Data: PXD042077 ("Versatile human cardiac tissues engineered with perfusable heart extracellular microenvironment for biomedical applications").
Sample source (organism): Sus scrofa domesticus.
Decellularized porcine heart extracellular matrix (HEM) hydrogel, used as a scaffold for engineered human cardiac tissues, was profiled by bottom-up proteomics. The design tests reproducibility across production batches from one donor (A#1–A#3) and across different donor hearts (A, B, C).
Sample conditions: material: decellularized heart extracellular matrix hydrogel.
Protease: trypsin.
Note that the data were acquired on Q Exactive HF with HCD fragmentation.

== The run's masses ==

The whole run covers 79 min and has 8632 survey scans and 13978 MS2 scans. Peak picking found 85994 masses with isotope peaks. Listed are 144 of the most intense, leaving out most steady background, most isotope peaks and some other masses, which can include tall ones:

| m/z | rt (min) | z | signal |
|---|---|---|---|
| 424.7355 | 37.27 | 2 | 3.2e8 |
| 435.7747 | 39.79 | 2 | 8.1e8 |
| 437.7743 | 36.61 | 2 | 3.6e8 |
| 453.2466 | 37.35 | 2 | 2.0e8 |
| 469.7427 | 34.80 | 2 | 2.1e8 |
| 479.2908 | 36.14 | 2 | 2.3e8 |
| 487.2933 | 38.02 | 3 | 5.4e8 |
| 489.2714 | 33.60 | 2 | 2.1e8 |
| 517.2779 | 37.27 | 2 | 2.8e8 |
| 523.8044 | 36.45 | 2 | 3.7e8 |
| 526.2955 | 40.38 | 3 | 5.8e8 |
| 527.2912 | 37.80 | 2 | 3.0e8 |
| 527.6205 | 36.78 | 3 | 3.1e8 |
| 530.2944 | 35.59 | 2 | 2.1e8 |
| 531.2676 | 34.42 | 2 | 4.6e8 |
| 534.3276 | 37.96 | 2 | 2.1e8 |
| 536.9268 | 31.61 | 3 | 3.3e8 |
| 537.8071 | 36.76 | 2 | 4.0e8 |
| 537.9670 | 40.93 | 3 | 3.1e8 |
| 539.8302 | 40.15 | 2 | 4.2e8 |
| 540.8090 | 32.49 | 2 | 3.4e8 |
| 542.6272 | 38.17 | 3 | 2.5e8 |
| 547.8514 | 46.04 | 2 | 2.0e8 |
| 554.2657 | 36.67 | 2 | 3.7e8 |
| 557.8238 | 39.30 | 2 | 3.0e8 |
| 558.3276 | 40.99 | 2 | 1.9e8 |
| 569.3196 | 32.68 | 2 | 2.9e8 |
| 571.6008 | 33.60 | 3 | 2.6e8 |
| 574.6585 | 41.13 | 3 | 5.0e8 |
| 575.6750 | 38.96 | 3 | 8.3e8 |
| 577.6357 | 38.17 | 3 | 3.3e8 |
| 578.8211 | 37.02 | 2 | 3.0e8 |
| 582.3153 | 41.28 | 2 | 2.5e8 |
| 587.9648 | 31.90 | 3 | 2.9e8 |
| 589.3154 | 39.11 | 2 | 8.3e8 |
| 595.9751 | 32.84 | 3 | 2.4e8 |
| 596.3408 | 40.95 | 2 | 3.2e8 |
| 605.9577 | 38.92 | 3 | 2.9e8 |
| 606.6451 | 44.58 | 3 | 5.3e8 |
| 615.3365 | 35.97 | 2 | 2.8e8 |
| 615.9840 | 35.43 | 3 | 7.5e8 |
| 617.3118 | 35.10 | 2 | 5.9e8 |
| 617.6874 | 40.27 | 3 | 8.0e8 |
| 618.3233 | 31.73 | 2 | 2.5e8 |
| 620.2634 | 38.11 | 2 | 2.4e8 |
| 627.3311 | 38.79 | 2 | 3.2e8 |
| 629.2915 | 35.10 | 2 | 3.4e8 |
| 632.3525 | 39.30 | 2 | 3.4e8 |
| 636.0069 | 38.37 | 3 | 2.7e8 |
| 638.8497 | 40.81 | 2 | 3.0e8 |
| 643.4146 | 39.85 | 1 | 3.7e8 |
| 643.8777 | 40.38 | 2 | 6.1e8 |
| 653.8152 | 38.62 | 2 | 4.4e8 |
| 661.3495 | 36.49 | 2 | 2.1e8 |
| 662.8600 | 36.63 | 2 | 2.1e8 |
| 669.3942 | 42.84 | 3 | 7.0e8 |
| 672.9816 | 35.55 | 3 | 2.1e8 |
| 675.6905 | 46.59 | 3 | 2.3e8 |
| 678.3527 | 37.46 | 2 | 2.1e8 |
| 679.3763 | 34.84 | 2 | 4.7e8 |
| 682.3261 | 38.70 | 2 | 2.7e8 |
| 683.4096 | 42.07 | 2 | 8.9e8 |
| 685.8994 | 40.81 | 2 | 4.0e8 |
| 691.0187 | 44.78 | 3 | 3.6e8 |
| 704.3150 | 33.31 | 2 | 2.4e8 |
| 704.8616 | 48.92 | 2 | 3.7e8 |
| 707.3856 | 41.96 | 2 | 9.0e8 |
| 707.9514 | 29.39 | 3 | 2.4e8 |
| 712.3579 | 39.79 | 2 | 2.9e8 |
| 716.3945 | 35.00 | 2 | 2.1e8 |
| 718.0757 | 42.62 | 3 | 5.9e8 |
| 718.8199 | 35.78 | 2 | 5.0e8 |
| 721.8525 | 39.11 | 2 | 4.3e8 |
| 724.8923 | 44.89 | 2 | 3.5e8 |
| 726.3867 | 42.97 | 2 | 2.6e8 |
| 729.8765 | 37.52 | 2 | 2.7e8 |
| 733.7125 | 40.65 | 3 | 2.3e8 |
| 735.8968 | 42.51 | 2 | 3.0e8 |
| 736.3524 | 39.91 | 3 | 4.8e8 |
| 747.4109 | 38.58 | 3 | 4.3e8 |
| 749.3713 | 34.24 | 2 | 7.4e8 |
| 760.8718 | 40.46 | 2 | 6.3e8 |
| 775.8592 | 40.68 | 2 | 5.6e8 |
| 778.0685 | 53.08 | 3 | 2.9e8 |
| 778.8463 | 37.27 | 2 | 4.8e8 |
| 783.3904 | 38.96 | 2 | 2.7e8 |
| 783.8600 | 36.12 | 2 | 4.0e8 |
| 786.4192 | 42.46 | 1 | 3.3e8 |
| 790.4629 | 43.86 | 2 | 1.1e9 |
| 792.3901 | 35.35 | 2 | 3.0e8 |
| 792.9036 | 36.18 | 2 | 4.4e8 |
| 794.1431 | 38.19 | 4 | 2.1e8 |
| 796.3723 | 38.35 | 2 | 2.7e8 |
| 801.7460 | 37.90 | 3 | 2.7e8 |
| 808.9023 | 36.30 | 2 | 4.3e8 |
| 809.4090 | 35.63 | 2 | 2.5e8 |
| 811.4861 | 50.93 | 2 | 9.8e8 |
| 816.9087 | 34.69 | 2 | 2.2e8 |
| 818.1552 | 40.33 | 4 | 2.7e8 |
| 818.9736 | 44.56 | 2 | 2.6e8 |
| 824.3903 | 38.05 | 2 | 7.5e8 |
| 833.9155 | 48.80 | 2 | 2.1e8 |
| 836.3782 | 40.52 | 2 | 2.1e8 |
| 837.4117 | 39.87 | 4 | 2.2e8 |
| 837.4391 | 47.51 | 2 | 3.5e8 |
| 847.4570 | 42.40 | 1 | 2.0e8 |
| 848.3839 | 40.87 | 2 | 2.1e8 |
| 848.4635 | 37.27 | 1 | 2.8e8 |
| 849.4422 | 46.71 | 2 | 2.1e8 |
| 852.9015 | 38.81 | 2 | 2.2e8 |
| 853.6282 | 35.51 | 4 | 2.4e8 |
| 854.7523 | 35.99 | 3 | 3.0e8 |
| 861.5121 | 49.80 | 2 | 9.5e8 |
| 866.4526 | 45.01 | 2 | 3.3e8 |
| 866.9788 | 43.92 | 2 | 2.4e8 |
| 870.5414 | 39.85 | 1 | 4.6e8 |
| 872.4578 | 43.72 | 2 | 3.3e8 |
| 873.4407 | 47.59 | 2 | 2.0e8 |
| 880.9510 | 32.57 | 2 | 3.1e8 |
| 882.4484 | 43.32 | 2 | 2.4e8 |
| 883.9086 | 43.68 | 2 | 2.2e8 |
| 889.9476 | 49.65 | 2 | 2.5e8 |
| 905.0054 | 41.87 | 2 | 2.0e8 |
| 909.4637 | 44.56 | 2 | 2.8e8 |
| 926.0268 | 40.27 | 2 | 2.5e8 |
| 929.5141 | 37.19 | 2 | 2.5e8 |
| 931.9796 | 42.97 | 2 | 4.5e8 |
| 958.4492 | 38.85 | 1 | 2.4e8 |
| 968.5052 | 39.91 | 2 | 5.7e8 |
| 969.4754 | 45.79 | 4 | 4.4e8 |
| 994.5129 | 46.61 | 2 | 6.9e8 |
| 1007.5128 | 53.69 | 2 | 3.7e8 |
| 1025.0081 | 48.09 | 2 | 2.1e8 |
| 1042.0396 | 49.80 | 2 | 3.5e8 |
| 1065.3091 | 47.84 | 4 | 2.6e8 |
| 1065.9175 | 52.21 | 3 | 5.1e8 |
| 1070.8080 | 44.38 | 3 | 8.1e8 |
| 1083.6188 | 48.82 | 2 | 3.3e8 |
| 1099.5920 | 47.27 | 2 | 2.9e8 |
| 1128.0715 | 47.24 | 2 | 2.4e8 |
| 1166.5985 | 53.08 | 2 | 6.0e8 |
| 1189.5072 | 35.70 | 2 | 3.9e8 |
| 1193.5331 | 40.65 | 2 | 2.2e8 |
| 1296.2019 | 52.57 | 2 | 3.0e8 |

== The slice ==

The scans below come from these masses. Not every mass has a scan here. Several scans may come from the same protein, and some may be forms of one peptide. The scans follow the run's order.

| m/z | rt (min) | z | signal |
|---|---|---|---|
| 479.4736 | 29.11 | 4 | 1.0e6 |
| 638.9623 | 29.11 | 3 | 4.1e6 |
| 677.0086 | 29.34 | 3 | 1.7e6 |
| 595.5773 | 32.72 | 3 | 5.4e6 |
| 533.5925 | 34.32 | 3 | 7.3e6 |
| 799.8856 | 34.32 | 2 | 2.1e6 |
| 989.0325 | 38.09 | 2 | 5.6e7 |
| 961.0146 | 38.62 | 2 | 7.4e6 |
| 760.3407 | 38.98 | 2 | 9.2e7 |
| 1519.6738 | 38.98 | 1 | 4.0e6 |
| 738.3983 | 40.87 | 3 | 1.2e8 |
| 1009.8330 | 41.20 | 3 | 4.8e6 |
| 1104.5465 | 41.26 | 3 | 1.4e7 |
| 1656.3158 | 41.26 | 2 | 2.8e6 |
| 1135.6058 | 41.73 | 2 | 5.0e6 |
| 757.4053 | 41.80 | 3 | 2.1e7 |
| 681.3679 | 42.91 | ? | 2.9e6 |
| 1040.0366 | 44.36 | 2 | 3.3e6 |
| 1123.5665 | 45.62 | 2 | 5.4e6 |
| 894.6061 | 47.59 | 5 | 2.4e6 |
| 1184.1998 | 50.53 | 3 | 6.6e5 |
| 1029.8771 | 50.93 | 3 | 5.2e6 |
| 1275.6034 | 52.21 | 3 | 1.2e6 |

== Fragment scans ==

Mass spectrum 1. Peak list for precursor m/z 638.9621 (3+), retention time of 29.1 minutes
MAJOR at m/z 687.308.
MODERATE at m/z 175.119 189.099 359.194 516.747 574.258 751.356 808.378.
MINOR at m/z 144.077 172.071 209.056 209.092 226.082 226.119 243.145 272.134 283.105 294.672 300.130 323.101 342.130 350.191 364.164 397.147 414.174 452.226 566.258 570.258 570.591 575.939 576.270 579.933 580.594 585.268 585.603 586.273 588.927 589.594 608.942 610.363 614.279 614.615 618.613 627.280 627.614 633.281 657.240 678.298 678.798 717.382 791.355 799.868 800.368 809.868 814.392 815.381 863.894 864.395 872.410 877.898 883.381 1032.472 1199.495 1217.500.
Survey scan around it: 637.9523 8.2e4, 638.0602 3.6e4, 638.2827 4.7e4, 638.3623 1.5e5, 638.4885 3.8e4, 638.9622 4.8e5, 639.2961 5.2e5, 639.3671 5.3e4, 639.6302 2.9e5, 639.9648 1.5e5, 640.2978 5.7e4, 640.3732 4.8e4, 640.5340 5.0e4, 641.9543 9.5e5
Best match: (+57.02)-NQNKPEDEADEWARR, fairly high
From: LIM domain binding 3 (A0A4X1VGV3)
Fragment ions:
175.119 y1
294.672 y4++
717.382 y5
359.194 y5++
452.226 y7++
516.747 y8++
574.258 y9++
687.308 y11++
751.356 y12++
808.378 y13++
872.410 y14++
172.071 b1
300.130 b2
414.174 b3
350.191 y5-H2O++
814.392 y6-H2O
815.381 y6-NH3
678.298 y11-H2O++
678.798 y11-NH3++
799.868 y13-NH3++
863.894 y14-NH3++
283.105 b2-NH3
397.147 b3-NH3
144.077 a1
272.134 a2
633.281 prec-NH3+++
243.145 int NK
342.130 int PED
657.240 int PEDEAD
800.368 y13-NH3++ 13C
864.395 y14-NH3++ 13C

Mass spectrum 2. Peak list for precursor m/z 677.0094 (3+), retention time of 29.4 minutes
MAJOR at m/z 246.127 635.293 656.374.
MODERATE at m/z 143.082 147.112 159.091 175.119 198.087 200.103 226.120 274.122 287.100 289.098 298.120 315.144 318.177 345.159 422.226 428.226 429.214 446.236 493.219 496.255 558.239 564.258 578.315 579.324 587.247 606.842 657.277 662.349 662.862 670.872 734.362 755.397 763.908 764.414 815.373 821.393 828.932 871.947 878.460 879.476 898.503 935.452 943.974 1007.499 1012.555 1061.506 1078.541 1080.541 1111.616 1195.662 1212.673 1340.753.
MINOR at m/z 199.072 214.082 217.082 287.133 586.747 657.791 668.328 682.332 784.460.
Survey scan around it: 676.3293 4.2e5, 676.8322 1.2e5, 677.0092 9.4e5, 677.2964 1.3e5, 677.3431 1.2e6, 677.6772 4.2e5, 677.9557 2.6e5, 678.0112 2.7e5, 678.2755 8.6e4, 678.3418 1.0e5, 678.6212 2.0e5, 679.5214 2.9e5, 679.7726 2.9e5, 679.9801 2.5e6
Best match: AAGSSEWQTVNNKPIQGNK, high
From: Myomesin-3 (MYOM3, A0A4X1VWS4)
Fragment ions:
147.112 y1
318.177 y3
446.236 y4
656.374 y6
784.460 y7
898.503 y8
1012.555 y9
1111.616 y10
1212.673 y11
606.842 y11++
670.872 y12++
763.908 y13++
871.947 y15++
943.974 y17++
143.082 b2
200.103 b3
287.133 b4
428.226 y4-H2O
429.214 y4-NH3
662.349 y12-NH3++
755.397 y13-NH3++
935.452 y17-NH3++
199.072 int SE-H2O
217.082 int SE
315.144 int WQ
159.091 immonium W

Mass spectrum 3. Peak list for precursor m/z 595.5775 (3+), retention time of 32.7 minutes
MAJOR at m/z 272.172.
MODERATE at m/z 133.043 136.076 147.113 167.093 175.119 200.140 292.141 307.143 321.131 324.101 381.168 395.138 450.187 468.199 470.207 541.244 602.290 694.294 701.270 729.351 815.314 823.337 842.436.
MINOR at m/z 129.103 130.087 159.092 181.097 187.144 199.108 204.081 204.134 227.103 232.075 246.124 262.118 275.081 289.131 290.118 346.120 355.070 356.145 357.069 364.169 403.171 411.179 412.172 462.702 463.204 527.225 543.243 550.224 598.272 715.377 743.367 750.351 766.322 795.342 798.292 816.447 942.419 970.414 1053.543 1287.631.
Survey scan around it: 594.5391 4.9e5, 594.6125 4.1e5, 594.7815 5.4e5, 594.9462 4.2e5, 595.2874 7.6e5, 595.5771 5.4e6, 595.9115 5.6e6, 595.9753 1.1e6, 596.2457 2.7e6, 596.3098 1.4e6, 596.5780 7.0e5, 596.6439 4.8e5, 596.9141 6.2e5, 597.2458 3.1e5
Best match: (+57.02)-SWHPEEFNC(+57.02)AYC(+57.02)K, low; else SWH(+57.02)PEEFNC(+57.02)AYC(+57.02)K, very low
The doubt is over which residue is modified.
From: LIM domain binding 3 (A0A4X1VGV3), if the peptide is right
Fragment ions, assuming the first:
147.113 y1
307.143 y2
470.207 y3
541.244 y4
701.270 y5
815.314 y6
468.199 b3
694.294 b5
823.337 b6
412.172 b6++
970.414 b7
129.103 y1-H2O
130.087 y1-NH3
289.131 y2-H2O
290.118 y2-NH3
798.292 y6-NH3
450.187 b3-H2O
403.171 b6-H2O++
795.342 a6
346.120 int NC(+57.02)A
356.145 int PEE
395.138 int C(+57.02)AY
133.043 immonium C(cam)
136.076 immonium Y
159.092 immonium W

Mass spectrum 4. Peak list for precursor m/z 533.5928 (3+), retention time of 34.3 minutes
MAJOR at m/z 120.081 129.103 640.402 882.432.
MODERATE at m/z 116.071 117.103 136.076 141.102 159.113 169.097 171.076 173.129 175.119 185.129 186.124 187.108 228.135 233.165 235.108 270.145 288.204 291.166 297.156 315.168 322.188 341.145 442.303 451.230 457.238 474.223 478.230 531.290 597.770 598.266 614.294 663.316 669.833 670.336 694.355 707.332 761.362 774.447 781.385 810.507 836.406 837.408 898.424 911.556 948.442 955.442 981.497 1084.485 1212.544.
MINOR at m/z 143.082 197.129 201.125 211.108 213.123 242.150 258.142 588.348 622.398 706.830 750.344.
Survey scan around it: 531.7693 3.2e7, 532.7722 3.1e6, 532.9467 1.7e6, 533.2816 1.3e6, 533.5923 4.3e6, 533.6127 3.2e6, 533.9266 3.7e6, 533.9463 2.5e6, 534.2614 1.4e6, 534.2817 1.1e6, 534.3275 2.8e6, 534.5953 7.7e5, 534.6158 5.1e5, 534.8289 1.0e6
Best match: VSSLQEGHFYEFR, high
From: Myomesin-3 (MYOM3, A0A4X1VWS4)
Fragment ions:
175.119 y1
322.188 y2
451.230 y3
614.294 y4
761.362 y5
898.424 y6
955.442 y7
478.230 y7++
1084.485 y8
1212.544 y9
663.316 y10++
706.830 y11++
750.344 y12++
187.108 b2
597.770 y9-H2O++
598.266 y9-NH3++
169.097 b2-H2O
159.113 a2
120.081 immonium F
136.076 immonium Y
707.332 y11++ 13C

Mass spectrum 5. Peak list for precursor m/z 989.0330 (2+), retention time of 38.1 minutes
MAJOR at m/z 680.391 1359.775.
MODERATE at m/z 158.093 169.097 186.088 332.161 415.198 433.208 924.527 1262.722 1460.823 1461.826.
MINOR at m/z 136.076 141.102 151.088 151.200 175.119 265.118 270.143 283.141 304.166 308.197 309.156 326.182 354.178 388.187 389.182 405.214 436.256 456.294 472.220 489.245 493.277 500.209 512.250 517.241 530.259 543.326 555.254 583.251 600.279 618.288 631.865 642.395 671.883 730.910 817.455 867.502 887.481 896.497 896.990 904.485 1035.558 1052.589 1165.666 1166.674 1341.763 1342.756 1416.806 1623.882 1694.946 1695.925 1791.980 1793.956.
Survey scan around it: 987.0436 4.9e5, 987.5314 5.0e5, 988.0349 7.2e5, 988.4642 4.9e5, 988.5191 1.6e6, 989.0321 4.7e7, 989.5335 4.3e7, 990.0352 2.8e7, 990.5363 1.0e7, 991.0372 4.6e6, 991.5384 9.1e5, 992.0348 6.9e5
Best match: (+57.02)-GAPAYTPPLQGPQVSPLAR, low
From: LIM domain binding 3 (A0A4X1VGV3), if the peptide is right
Fragment ions:
175.119 y1
456.294 y4
543.326 y5
642.395 y6
867.502 y8
924.527 y9
1052.589 y10
1165.666 y11
1262.722 y12
631.865 y12++
1359.775 y13
680.391 y13++
1460.823 y14
730.910 y14++
1623.882 y15
1791.980 y17
896.497 y17++
186.088 b2
283.141 b3
354.178 b4
517.241 b5
618.288 b6
1035.558 y10-NH3
1341.763 y13-H2O
1342.756 y13-NH3
671.883 y13-NH3++
887.481 y17-H2O++
600.279 b6-H2O
158.093 a2
326.182 a4
489.245 a5
141.102 int AP-CO
169.097 int AP
265.118 int YT
308.197 int PPL
332.161 int PAY
433.208 int PAYT
436.256 int PPLQ
493.277 int PPLQG
530.259 int PAYTP
136.076 immonium Y
896.990 y17++ 13C
1166.674 y11 13C
1461.826 y14 13C

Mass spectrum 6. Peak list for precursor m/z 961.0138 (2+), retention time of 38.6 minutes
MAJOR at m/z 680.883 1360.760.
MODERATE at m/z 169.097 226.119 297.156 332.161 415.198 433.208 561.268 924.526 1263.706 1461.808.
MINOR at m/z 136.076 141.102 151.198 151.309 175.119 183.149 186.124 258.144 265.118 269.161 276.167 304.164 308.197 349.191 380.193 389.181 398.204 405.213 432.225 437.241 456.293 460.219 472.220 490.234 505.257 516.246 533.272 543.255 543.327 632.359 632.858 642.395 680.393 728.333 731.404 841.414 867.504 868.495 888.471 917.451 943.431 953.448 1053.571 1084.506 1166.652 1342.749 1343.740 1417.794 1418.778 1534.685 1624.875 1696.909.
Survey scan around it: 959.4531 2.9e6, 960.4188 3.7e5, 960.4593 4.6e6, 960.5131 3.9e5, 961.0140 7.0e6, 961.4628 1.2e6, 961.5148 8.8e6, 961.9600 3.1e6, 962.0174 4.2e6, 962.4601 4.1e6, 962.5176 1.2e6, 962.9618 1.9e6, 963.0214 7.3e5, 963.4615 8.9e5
Best match: GAPAYTPPLQ(+0.98)GPQVSPLAR, high
From: LIM domain binding 3 (A0A4X1VGV3)
Fragment ions:
175.119 y1
456.293 y4
543.327 y5
642.395 y6
867.504 y8
924.526 y9
1053.571 y10
1166.652 y11
1263.706 y12
632.359 y12++
1360.760 y13
680.883 y13++
1461.808 y14
731.404 y14++
1624.875 y15
226.119 b3
297.156 b4
460.219 b5
561.268 b6
1342.749 y13-H2O
1343.740 y13-NH3
888.471 y17-NH3++
543.255 b6-H2O
269.161 a4
432.225 a5
533.272 a6
141.102 int AP-CO
169.097 int AP
265.118 int YT
308.197 int PPL
332.161 int PAY
433.208 int PAYT
437.241 int PPLQ(+0.98)
136.076 immonium Y
632.858 y12++ 13C

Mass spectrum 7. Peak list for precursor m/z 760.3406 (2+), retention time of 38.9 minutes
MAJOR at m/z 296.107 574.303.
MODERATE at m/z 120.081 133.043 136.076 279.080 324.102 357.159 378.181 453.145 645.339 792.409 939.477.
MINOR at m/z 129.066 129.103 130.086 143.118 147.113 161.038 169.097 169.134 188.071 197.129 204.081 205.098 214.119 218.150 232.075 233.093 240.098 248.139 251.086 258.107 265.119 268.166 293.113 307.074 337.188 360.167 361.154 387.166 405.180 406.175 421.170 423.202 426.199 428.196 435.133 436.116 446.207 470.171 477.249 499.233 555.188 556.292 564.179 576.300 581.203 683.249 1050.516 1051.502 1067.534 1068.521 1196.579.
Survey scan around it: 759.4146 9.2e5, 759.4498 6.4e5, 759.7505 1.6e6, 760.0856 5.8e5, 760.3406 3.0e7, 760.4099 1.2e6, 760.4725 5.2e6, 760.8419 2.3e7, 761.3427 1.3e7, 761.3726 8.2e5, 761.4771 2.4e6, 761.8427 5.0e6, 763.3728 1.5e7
Best match: C(+57.02)YEQFFAPVC(+57.02)AK, high
From: LIM domain binding 3 (A0A4X1VGV3)
Fragment ions:
147.113 y1
218.150 y2
378.181 y3
477.249 y4
574.303 y5
645.339 y6
792.409 y7
939.477 y8
1067.534 y9
1196.579 y10
324.102 b2
453.145 b3
581.203 b4
129.103 y1-H2O
130.086 y1-NH3
360.167 y3-H2O
361.154 y3-NH3
1050.516 y9-NH3
435.133 b3-H2O
564.179 b4-NH3
133.043 a1
296.107 a2
169.097 int AP
169.134 int PV-CO
197.129 int PV
204.081 int C(+57.02)A-CO
232.075 int C(+57.02)A
240.098 int EQ-H2O
258.107 int EQ
265.119 int YE-CO
268.166 int APV
293.113 int YE
357.159 int PVC(+57.02)
387.166 int EQF-H2O
405.180 int EQF
421.170 int YEQ
423.202 int QFF
428.196 int APVC(+57.02)
120.081 immonium F
136.076 immonium Y

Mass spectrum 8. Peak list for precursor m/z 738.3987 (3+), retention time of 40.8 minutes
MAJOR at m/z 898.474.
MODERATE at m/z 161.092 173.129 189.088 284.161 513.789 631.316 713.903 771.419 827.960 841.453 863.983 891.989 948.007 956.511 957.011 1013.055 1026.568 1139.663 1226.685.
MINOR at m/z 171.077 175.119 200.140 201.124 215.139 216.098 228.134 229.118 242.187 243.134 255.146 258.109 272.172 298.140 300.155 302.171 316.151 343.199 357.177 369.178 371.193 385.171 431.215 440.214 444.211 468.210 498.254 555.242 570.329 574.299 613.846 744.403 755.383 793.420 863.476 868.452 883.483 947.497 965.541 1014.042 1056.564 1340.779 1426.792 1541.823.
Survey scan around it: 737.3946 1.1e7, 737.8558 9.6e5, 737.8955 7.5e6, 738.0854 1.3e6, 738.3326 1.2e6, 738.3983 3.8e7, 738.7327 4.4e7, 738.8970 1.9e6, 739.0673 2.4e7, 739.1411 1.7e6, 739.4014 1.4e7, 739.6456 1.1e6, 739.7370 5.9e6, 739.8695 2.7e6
Best match: TSLEGALDSLSLKGPLGSSQPR, high
From: LIM domain binding 3 (A0A4X1VGV3)
Fragment ions:
175.119 y1
272.172 y2
574.299 y5
631.316 y6
744.403 y7
841.453 y8
898.474 y9
1026.568 y10
513.789 y10++
1139.663 y11
570.329 y11++
1226.685 y12
613.846 y12++
1426.792 y14
713.903 y14++
1541.823 y15
771.419 y15++
827.960 y16++
863.476 y17++
891.989 y18++
956.511 y19++
1013.055 y20++
1056.564 y21++
189.088 b2
302.171 b3
431.215 b4
255.146 y2-NH3
883.483 y18-NH3++
947.497 y19-H2O++
171.077 b2-H2O
284.161 b3-H2O
161.092 a2
173.129 int SL-CO
201.124 int SL
215.139 int LE-CO
216.098 int SQ
229.118 int LD
242.187 int LK
243.134 int LE
258.109 int EGA
298.140 int LDS-H2O
300.155 int LEG
316.151 int LDS
357.177 int GALD
371.193 int LEGA
863.983 y17++ 13C
948.007 y19-H2O++ 13C
957.011 y19++ 13C

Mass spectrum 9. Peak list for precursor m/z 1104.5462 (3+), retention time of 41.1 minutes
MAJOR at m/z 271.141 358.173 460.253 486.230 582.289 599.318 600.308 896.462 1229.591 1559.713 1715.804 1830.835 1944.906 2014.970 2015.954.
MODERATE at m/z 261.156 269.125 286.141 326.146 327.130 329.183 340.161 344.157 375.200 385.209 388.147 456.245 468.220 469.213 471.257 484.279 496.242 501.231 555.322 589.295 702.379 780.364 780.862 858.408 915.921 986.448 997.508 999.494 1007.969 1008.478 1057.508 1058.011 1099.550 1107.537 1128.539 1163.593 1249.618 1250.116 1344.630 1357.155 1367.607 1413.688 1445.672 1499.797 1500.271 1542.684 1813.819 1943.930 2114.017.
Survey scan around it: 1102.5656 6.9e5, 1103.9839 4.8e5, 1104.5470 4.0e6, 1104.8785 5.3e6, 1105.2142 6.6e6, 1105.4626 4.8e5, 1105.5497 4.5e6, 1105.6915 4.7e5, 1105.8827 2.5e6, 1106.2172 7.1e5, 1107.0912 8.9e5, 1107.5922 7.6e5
Best match: AAQSQLSQGDLVVAIDGVNTDTMTH(+57.02)LEAQNK, fairly high
From: LIM domain binding 3 (A0A4X1VGV3)
Fragment ions:
261.156 y2
460.253 y4
589.295 y5
702.379 y6
896.462 y7
997.508 y8
1128.539 y9
1229.591 y10
1344.630 y11
1445.672 y12
1559.713 y13
780.364 y13++
1715.804 y15
858.408 y15++
1830.835 y16
915.921 y16++
1943.930 y17
2014.970 y18
1007.969 y18++
2114.017 y19
1057.508 y19++
1163.593 y21++
1249.618 y23++
1357.155 y25++
1413.688 y26++
271.141 b3
358.173 b4
486.230 b5
599.318 b6
986.448 b10
1099.550 b11
1542.684 y13-NH3
1813.819 y16-NH3
340.161 b4-H2O
468.220 b5-H2O
582.289 b6-NH3
286.141 int GDL
326.146 int QSQ-H2O
329.183 int SQL
344.157 int QSQ
385.209 int GDLV
388.147 int SQGD
780.862 y13++ 13C
1008.478 y18++ 13C
1058.011 y19++ 13C
1250.116 y23++ 13C

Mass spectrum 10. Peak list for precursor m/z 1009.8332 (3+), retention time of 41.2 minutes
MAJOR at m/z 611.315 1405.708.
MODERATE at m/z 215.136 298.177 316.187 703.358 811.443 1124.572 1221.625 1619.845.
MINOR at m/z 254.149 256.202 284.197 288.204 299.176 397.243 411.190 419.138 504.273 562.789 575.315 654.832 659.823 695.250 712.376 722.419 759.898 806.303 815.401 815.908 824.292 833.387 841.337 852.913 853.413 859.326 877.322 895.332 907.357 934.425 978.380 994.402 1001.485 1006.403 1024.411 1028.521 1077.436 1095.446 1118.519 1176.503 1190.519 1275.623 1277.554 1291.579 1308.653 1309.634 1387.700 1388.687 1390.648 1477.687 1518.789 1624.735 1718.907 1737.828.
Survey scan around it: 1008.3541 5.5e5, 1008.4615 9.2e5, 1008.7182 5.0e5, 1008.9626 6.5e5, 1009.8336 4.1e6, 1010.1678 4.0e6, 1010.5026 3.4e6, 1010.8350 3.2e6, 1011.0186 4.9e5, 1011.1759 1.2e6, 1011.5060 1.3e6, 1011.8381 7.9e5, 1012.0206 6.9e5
Best match: TITVSTDDFEEAVTIPSPPTDVHASEIR, high
From: Myomesin-3 (MYOM3, A0A4X1VWS4)
Fragment ions:
288.204 y2
504.273 y4
575.315 y5
712.376 y6
811.443 y7
1124.572 y10
562.789 y10++
1221.625 y11
611.315 y11++
1308.653 y12
654.832 y12++
1405.708 y13
703.358 y13++
1518.789 y14
759.898 y14++
1619.845 y15
1718.907 y16
316.187 b3
833.387 b8
1387.700 y13-H2O
1388.687 y13-NH3
298.177 b3-H2O
397.243 b4-H2O
1291.579 b12-H2O
1390.648 b13-H2O
411.190 int PPTD
419.138 int STDD

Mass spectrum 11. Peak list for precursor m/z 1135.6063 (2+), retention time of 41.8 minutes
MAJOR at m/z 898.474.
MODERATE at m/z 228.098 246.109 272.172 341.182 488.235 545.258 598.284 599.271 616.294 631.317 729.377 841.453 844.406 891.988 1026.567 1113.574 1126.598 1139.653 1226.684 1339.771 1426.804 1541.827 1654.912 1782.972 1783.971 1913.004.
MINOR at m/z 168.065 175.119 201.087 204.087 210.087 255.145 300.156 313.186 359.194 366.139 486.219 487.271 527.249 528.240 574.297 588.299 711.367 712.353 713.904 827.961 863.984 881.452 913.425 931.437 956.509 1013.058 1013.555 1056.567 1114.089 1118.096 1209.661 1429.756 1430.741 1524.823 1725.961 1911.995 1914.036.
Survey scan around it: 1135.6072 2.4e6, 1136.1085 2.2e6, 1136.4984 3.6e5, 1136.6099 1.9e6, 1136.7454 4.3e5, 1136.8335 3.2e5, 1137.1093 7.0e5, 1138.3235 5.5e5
Relative to scan 8, this peptide measures about 57.02 Da heavier. Recurring here: scan 8's y14, y14++, y15, y16++, y18++, y19++, y20++ and y21++. Moved by the same mass: that scan's b2 to 246.109, b3 to 359.194, b4 to 488.235.
Best match: (+57.02)-TSLEGALDSLSLKGPLGSSQPR, fairly high
From: LIM domain binding 3 (A0A4X1VGV3)
Fragment ions:
175.119 y1
272.172 y2
574.297 y5
631.317 y6
841.453 y8
898.474 y9
1026.567 y10
1139.653 y11
1226.684 y12
1339.771 y13
1426.804 y14
713.904 y14++
1541.827 y15
1654.912 y16
827.961 y16++
1725.961 y17
1782.972 y18
891.988 y18++
956.509 y19++
1013.058 y20++
1056.567 y21++
246.109 b2
359.194 b3
488.235 b4
545.258 b5
616.294 b6
729.377 b7
844.406 b8
931.437 b9
1429.756 b14
255.145 y2-NH3
881.452 y9-NH3
1209.661 y12-NH3
228.098 b2-H2O
341.182 b3-H2O
527.249 b5-H2O
598.284 b6-H2O
711.367 b7-H2O
913.425 b9-H2O
588.299 a6
1126.598 prec-H2O++
300.156 int LEG
1013.555 y20++ 13C
1783.971 y18 13C

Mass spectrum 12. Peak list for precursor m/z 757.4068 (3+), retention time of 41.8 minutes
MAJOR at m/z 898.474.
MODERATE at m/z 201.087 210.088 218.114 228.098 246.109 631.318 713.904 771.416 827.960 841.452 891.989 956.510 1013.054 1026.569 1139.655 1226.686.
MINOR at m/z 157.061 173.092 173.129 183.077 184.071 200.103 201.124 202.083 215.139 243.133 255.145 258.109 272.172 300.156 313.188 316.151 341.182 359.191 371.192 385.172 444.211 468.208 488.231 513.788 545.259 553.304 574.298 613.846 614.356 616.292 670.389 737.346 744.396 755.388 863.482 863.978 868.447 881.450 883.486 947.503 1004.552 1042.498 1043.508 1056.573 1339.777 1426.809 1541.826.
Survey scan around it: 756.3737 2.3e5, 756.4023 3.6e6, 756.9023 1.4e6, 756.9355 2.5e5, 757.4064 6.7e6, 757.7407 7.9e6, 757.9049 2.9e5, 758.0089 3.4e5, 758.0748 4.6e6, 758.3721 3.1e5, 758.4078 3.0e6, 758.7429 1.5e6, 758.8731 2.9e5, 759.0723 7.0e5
Same neutral mass as scan 11, at another charge and at about the same time. The peaks in common include scan 11's y14, y14++, y15, y16++, y18++, y19++, y20++ and y21++.
Best match: (+57.02)-TSLEGALDSLSLKGPLGSSQPR, fairly high
From: LIM domain binding 3 (A0A4X1VGV3)
Fragment ions:
272.172 y2
574.298 y5
631.318 y6
744.396 y7
841.452 y8
898.474 y9
1026.569 y10
513.788 y10++
1139.655 y11
1226.686 y12
613.846 y12++
1339.777 y13
670.389 y13++
1426.809 y14
713.904 y14++
1541.826 y15
771.416 y15++
827.960 y16++
863.482 y17++
891.989 y18++
956.510 y19++
1013.054 y20++
1056.573 y21++
246.109 b2
359.191 b3
488.231 b4
545.259 b5
616.292 b6
255.145 y2-NH3
881.450 y9-NH3
947.503 y19-H2O++
228.098 b2-H2O
341.182 b3-H2O
755.388 b15-NH3++
218.114 a2
173.129 int SL-CO
201.124 int SL
215.139 int LE-CO
243.133 int LE
258.109 int EGA
300.156 int LEG
316.151 int LDS
371.192 int LEGA
863.978 y17++ 13C

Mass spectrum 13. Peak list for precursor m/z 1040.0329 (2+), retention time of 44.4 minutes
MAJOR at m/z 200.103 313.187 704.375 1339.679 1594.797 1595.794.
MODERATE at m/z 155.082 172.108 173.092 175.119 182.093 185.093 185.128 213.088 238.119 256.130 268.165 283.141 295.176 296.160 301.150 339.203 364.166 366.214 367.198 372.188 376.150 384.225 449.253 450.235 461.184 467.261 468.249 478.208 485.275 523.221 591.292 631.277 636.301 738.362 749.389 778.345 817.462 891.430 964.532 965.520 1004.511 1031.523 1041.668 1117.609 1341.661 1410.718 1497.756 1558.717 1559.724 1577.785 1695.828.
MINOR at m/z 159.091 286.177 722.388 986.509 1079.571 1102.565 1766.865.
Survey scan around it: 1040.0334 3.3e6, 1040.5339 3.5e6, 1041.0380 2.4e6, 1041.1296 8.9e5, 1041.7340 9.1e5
Best match: QALATPSAPYDFILLNC(+57.02)GK, high
From: Myomesin-3 (MYOM3, A0A4X1VWS4)
Fragment ions:
364.166 y3
478.208 y4
591.292 y5
704.375 y6
817.462 y7
964.532 y8
1079.571 y9
1339.679 y11
1410.718 y12
1497.756 y13
1594.797 y14
1695.828 y15
1766.865 y16
200.103 b2
313.187 b3
384.225 b4
485.275 b5
461.184 y4-NH3
1577.785 y14-NH3
182.093 b2-H2O
295.176 b3-H2O
296.160 b3-NH3
366.214 b4-H2O
367.198 b4-NH3
467.261 b5-H2O
468.249 b5-NH3
722.388 b8-H2O
172.108 a2
1031.523 prec-NH3++
155.082 int AT-H2O
173.092 int AT
185.093 int PS
185.128 int AL
238.119 int PSA-H2O
256.130 int PSA
268.165 int LAT-H2O
286.177 int LAT
376.150 int PYD
523.221 int PYDF
631.277 int PSAPYD
636.301 int PYDFI
749.389 int PYDFIL
1595.794 y14 13C

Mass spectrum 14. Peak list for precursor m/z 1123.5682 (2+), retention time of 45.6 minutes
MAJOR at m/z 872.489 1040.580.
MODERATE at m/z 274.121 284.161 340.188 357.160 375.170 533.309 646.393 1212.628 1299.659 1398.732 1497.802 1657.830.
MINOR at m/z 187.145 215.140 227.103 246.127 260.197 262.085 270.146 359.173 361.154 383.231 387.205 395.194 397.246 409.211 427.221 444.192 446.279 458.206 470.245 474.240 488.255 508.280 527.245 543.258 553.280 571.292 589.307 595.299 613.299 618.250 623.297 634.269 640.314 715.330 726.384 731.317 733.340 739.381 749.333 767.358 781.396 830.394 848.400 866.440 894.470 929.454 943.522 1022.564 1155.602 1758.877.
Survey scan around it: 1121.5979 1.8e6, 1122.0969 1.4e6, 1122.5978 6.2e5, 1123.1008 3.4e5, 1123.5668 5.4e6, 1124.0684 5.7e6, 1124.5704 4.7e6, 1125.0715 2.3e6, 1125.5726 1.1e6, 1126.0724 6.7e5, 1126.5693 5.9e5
Best match: TLC(+57.02)LTC(+57.02)VVSGDPAPEISWLK, high
From: Myomesin-3 (MYOM3, A0A4X1VWS4)
Fragment ions:
260.197 y2
446.279 y3
533.309 y4
646.393 y5
872.489 y7
943.522 y8
1040.580 y9
1155.602 y10
1212.628 y11
1299.659 y12
1398.732 y13
1497.802 y14
1657.830 y15
1758.877 y16
215.140 b2
375.170 b3
488.255 b4
589.307 b5
749.333 b6
848.400 b7
1022.564 y9-H2O
357.160 b3-H2O
470.245 b4-H2O
571.292 b5-H2O
731.317 b6-H2O
830.394 b7-H2O
929.454 b8-H2O
187.145 a2
227.103 int PE
246.127 int LC(+57.02)-CO
262.085 int TC(+57.02)
274.121 int LC(+57.02)
340.188 int PEI
359.173 int C(+57.02)VV
361.154 int TC(+57.02)V
387.205 int LC(+57.02)L
395.194 int PAPE
427.221 int PEIS
474.240 int LTC(+57.02)V
508.280 int PAPEI
613.299 int PEISW
726.384 int PEISWL

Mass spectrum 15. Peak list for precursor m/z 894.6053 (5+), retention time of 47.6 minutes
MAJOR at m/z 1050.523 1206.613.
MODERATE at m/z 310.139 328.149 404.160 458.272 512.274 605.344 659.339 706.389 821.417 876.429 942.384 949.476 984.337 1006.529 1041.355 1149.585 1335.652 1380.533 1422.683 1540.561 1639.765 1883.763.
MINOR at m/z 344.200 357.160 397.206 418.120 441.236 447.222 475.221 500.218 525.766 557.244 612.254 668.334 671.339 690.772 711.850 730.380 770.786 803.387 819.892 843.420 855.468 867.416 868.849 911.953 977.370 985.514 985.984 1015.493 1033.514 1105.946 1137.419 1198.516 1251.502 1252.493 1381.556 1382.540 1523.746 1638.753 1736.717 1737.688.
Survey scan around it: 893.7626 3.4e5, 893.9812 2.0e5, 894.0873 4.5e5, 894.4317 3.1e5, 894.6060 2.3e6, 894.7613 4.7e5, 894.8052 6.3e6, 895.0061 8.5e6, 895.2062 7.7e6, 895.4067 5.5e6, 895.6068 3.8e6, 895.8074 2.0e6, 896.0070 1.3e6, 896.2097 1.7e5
Best match: none found

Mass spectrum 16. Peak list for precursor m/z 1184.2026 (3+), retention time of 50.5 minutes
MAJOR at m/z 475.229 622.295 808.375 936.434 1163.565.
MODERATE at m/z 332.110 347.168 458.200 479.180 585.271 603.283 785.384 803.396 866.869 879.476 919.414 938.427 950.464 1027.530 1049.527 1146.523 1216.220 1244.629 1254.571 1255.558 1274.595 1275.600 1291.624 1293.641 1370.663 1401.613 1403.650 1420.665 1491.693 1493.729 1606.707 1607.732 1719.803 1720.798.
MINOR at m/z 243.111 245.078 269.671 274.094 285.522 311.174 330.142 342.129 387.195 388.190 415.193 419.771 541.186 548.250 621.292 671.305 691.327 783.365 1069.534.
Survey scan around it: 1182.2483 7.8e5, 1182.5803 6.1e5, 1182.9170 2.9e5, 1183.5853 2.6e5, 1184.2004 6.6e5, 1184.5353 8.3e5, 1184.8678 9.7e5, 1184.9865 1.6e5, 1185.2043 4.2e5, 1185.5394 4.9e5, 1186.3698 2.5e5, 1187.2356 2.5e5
Best match: EKESFSLC(+57.02)C(+57.02)LFSEDVLDAEQNIQWFQDGR, high
From: Myomesin-3 (MYOM3, A0A4X1VWS4)
Fragment ions:
347.168 y3
475.229 y4
622.295 y5
808.375 y6
936.434 y7
1049.527 y8
1163.565 y9
1291.624 y10
1420.665 y11
1491.693 y12
1606.707 y13
1719.803 y14
621.292 b5
1254.571 b10
1401.613 b11
866.869 b14++
330.142 y3-NH3
458.200 y4-NH3
919.414 y7-NH3
1146.523 y9-NH3
1274.595 y10-NH3
1403.650 y11-NH3
603.283 b5-H2O
803.396 b7-H2O
243.111 int QN
245.078 int ED
332.110 int SED
479.180 int FSED
1275.600 y10-NH3 13C
1720.798 y14 13C

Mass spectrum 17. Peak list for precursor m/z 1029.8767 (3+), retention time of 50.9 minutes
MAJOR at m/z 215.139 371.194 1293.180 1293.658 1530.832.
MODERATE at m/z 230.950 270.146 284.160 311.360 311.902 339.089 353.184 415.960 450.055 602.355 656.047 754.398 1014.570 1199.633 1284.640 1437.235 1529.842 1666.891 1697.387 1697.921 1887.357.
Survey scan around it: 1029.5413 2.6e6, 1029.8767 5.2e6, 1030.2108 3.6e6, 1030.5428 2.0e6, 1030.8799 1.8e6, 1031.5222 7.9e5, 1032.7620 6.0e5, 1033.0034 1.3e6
Best match: none found

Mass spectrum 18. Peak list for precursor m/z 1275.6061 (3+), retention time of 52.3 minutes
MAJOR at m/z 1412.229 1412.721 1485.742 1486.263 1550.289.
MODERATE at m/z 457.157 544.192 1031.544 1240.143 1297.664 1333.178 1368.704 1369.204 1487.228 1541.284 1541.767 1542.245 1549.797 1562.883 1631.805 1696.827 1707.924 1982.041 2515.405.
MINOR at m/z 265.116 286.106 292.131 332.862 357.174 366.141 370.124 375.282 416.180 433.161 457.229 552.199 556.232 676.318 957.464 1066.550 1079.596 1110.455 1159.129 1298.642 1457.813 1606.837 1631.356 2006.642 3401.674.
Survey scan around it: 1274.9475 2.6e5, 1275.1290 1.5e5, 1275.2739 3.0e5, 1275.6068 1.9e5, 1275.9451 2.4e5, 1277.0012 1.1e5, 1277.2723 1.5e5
Best match: SSEEEYQ(+0.98)FSAADYALAAALALTASSETSWEAQLRR picked at isotope +1, fairly high
From: Myomesin-3 (MYOM3, A0A4X1VWS4)
Fragment ions:
1066.550 y20++
1240.143 y23++
1297.664 y24++
1333.178 y25++
1368.704 y26++
1412.229 y27++
1485.742 y28++
1550.289 y29++
1631.805 y30++
433.161 b4
1541.284 y29-H2O++
1541.767 y29-NH3++
286.106 b3-H2O
544.192 b5-H2O
1369.204 y26++ 13C
1412.721 y27++ 13C

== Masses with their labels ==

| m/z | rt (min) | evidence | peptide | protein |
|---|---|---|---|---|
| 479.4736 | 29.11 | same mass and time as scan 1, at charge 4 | (+57.02)-NQNKPEDEADEWARR | LIM domain binding 3 (A0A4X1VGV3) |
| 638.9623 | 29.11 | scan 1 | (+57.02)-NQNKPEDEADEWARR | LIM domain binding 3 (A0A4X1VGV3) |
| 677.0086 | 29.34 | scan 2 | AAGSSEWQTVNNKPIQGNK | MYOM3 |
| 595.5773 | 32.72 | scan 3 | (+57.02)-SWHPEEFNC(+57.02)AYC(+57.02)K (uncertain) | LIM domain binding 3 (A0A4X1VGV3), if the peptide is right |
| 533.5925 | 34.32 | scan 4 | VSSLQEGHFYEFR | MYOM3 |
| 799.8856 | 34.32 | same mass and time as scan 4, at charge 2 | VSSLQEGHFYEFR | MYOM3 |
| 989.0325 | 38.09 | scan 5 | (+57.02)-GAPAYTPPLQGPQVSPLAR (uncertain) | LIM domain binding 3 (A0A4X1VGV3), if the peptide is right |
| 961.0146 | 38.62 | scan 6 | GAPAYTPPLQ(+0.98)GPQVSPLAR | LIM domain binding 3 (A0A4X1VGV3) |
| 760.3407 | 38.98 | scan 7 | C(+57.02)YEQFFAPVC(+57.02)AK | LIM domain binding 3 (A0A4X1VGV3) |
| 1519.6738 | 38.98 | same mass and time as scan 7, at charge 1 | C(+57.02)YEQFFAPVC(+57.02)AK | LIM domain binding 3 (A0A4X1VGV3) |
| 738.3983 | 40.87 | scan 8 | TSLEGALDSLSLKGPLGSSQPR | LIM domain binding 3 (A0A4X1VGV3) |
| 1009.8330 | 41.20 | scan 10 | TITVSTDDFEEAVTIPSPPTDVHASEIR | MYOM3 |
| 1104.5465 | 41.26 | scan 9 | AAQSQLSQGDLVVAIDGVNTDTMTH(+57.02)LEAQNK | LIM domain binding 3 (A0A4X1VGV3) |
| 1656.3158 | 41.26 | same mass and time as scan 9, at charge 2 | AAQSQLSQGDLVVAIDGVNTDTMTH(+57.02)LEAQNK | LIM domain binding 3 (A0A4X1VGV3) |
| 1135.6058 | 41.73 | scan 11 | (+57.02)-TSLEGALDSLSLKGPLGSSQPR | LIM domain binding 3 (A0A4X1VGV3) |
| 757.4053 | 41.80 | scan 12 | (+57.02)-TSLEGALDSLSLKGPLGSSQPR | LIM domain binding 3 (A0A4X1VGV3) |
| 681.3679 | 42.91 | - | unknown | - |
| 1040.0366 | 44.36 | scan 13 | QALATPSAPYDFILLNC(+57.02)GK | MYOM3 |
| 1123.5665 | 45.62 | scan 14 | TLC(+57.02)LTC(+57.02)VVSGDPAPEISWLK | MYOM3 |
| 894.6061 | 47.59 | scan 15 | unknown | - |
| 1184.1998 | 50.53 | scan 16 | EKESFSLC(+57.02)C(+57.02)LFSEDVLDAEQNIQWFQDGR | MYOM3 |
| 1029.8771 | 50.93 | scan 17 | unknown | - |
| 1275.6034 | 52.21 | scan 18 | SSEEEYQ(+0.98)FSAADYALAAALALTASSETSWEAQLRR picked at isotope +1 | MYOM3 |

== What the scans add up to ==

- Scans 1, 6, 7, 8, 9, 11 and 12: 5 peptides of LIM domain binding 3 (A0A4X1VGV3). These scans cover residues 38-68, 172-193, 252-266, 501-519 and 587-598 of its 713 residues. Scans 3 and 5 may belong here too.
- Scans 2, 4, 10, 13, 14, 16 and 18: 7 peptides of Myomesin-3 (MYOM3, A0A4X1VWS4). These scans cover residues 53-87, 284-312, 487-514, 641-659, 697-715, 763-775 and 1353-1372 of its 1464 residues.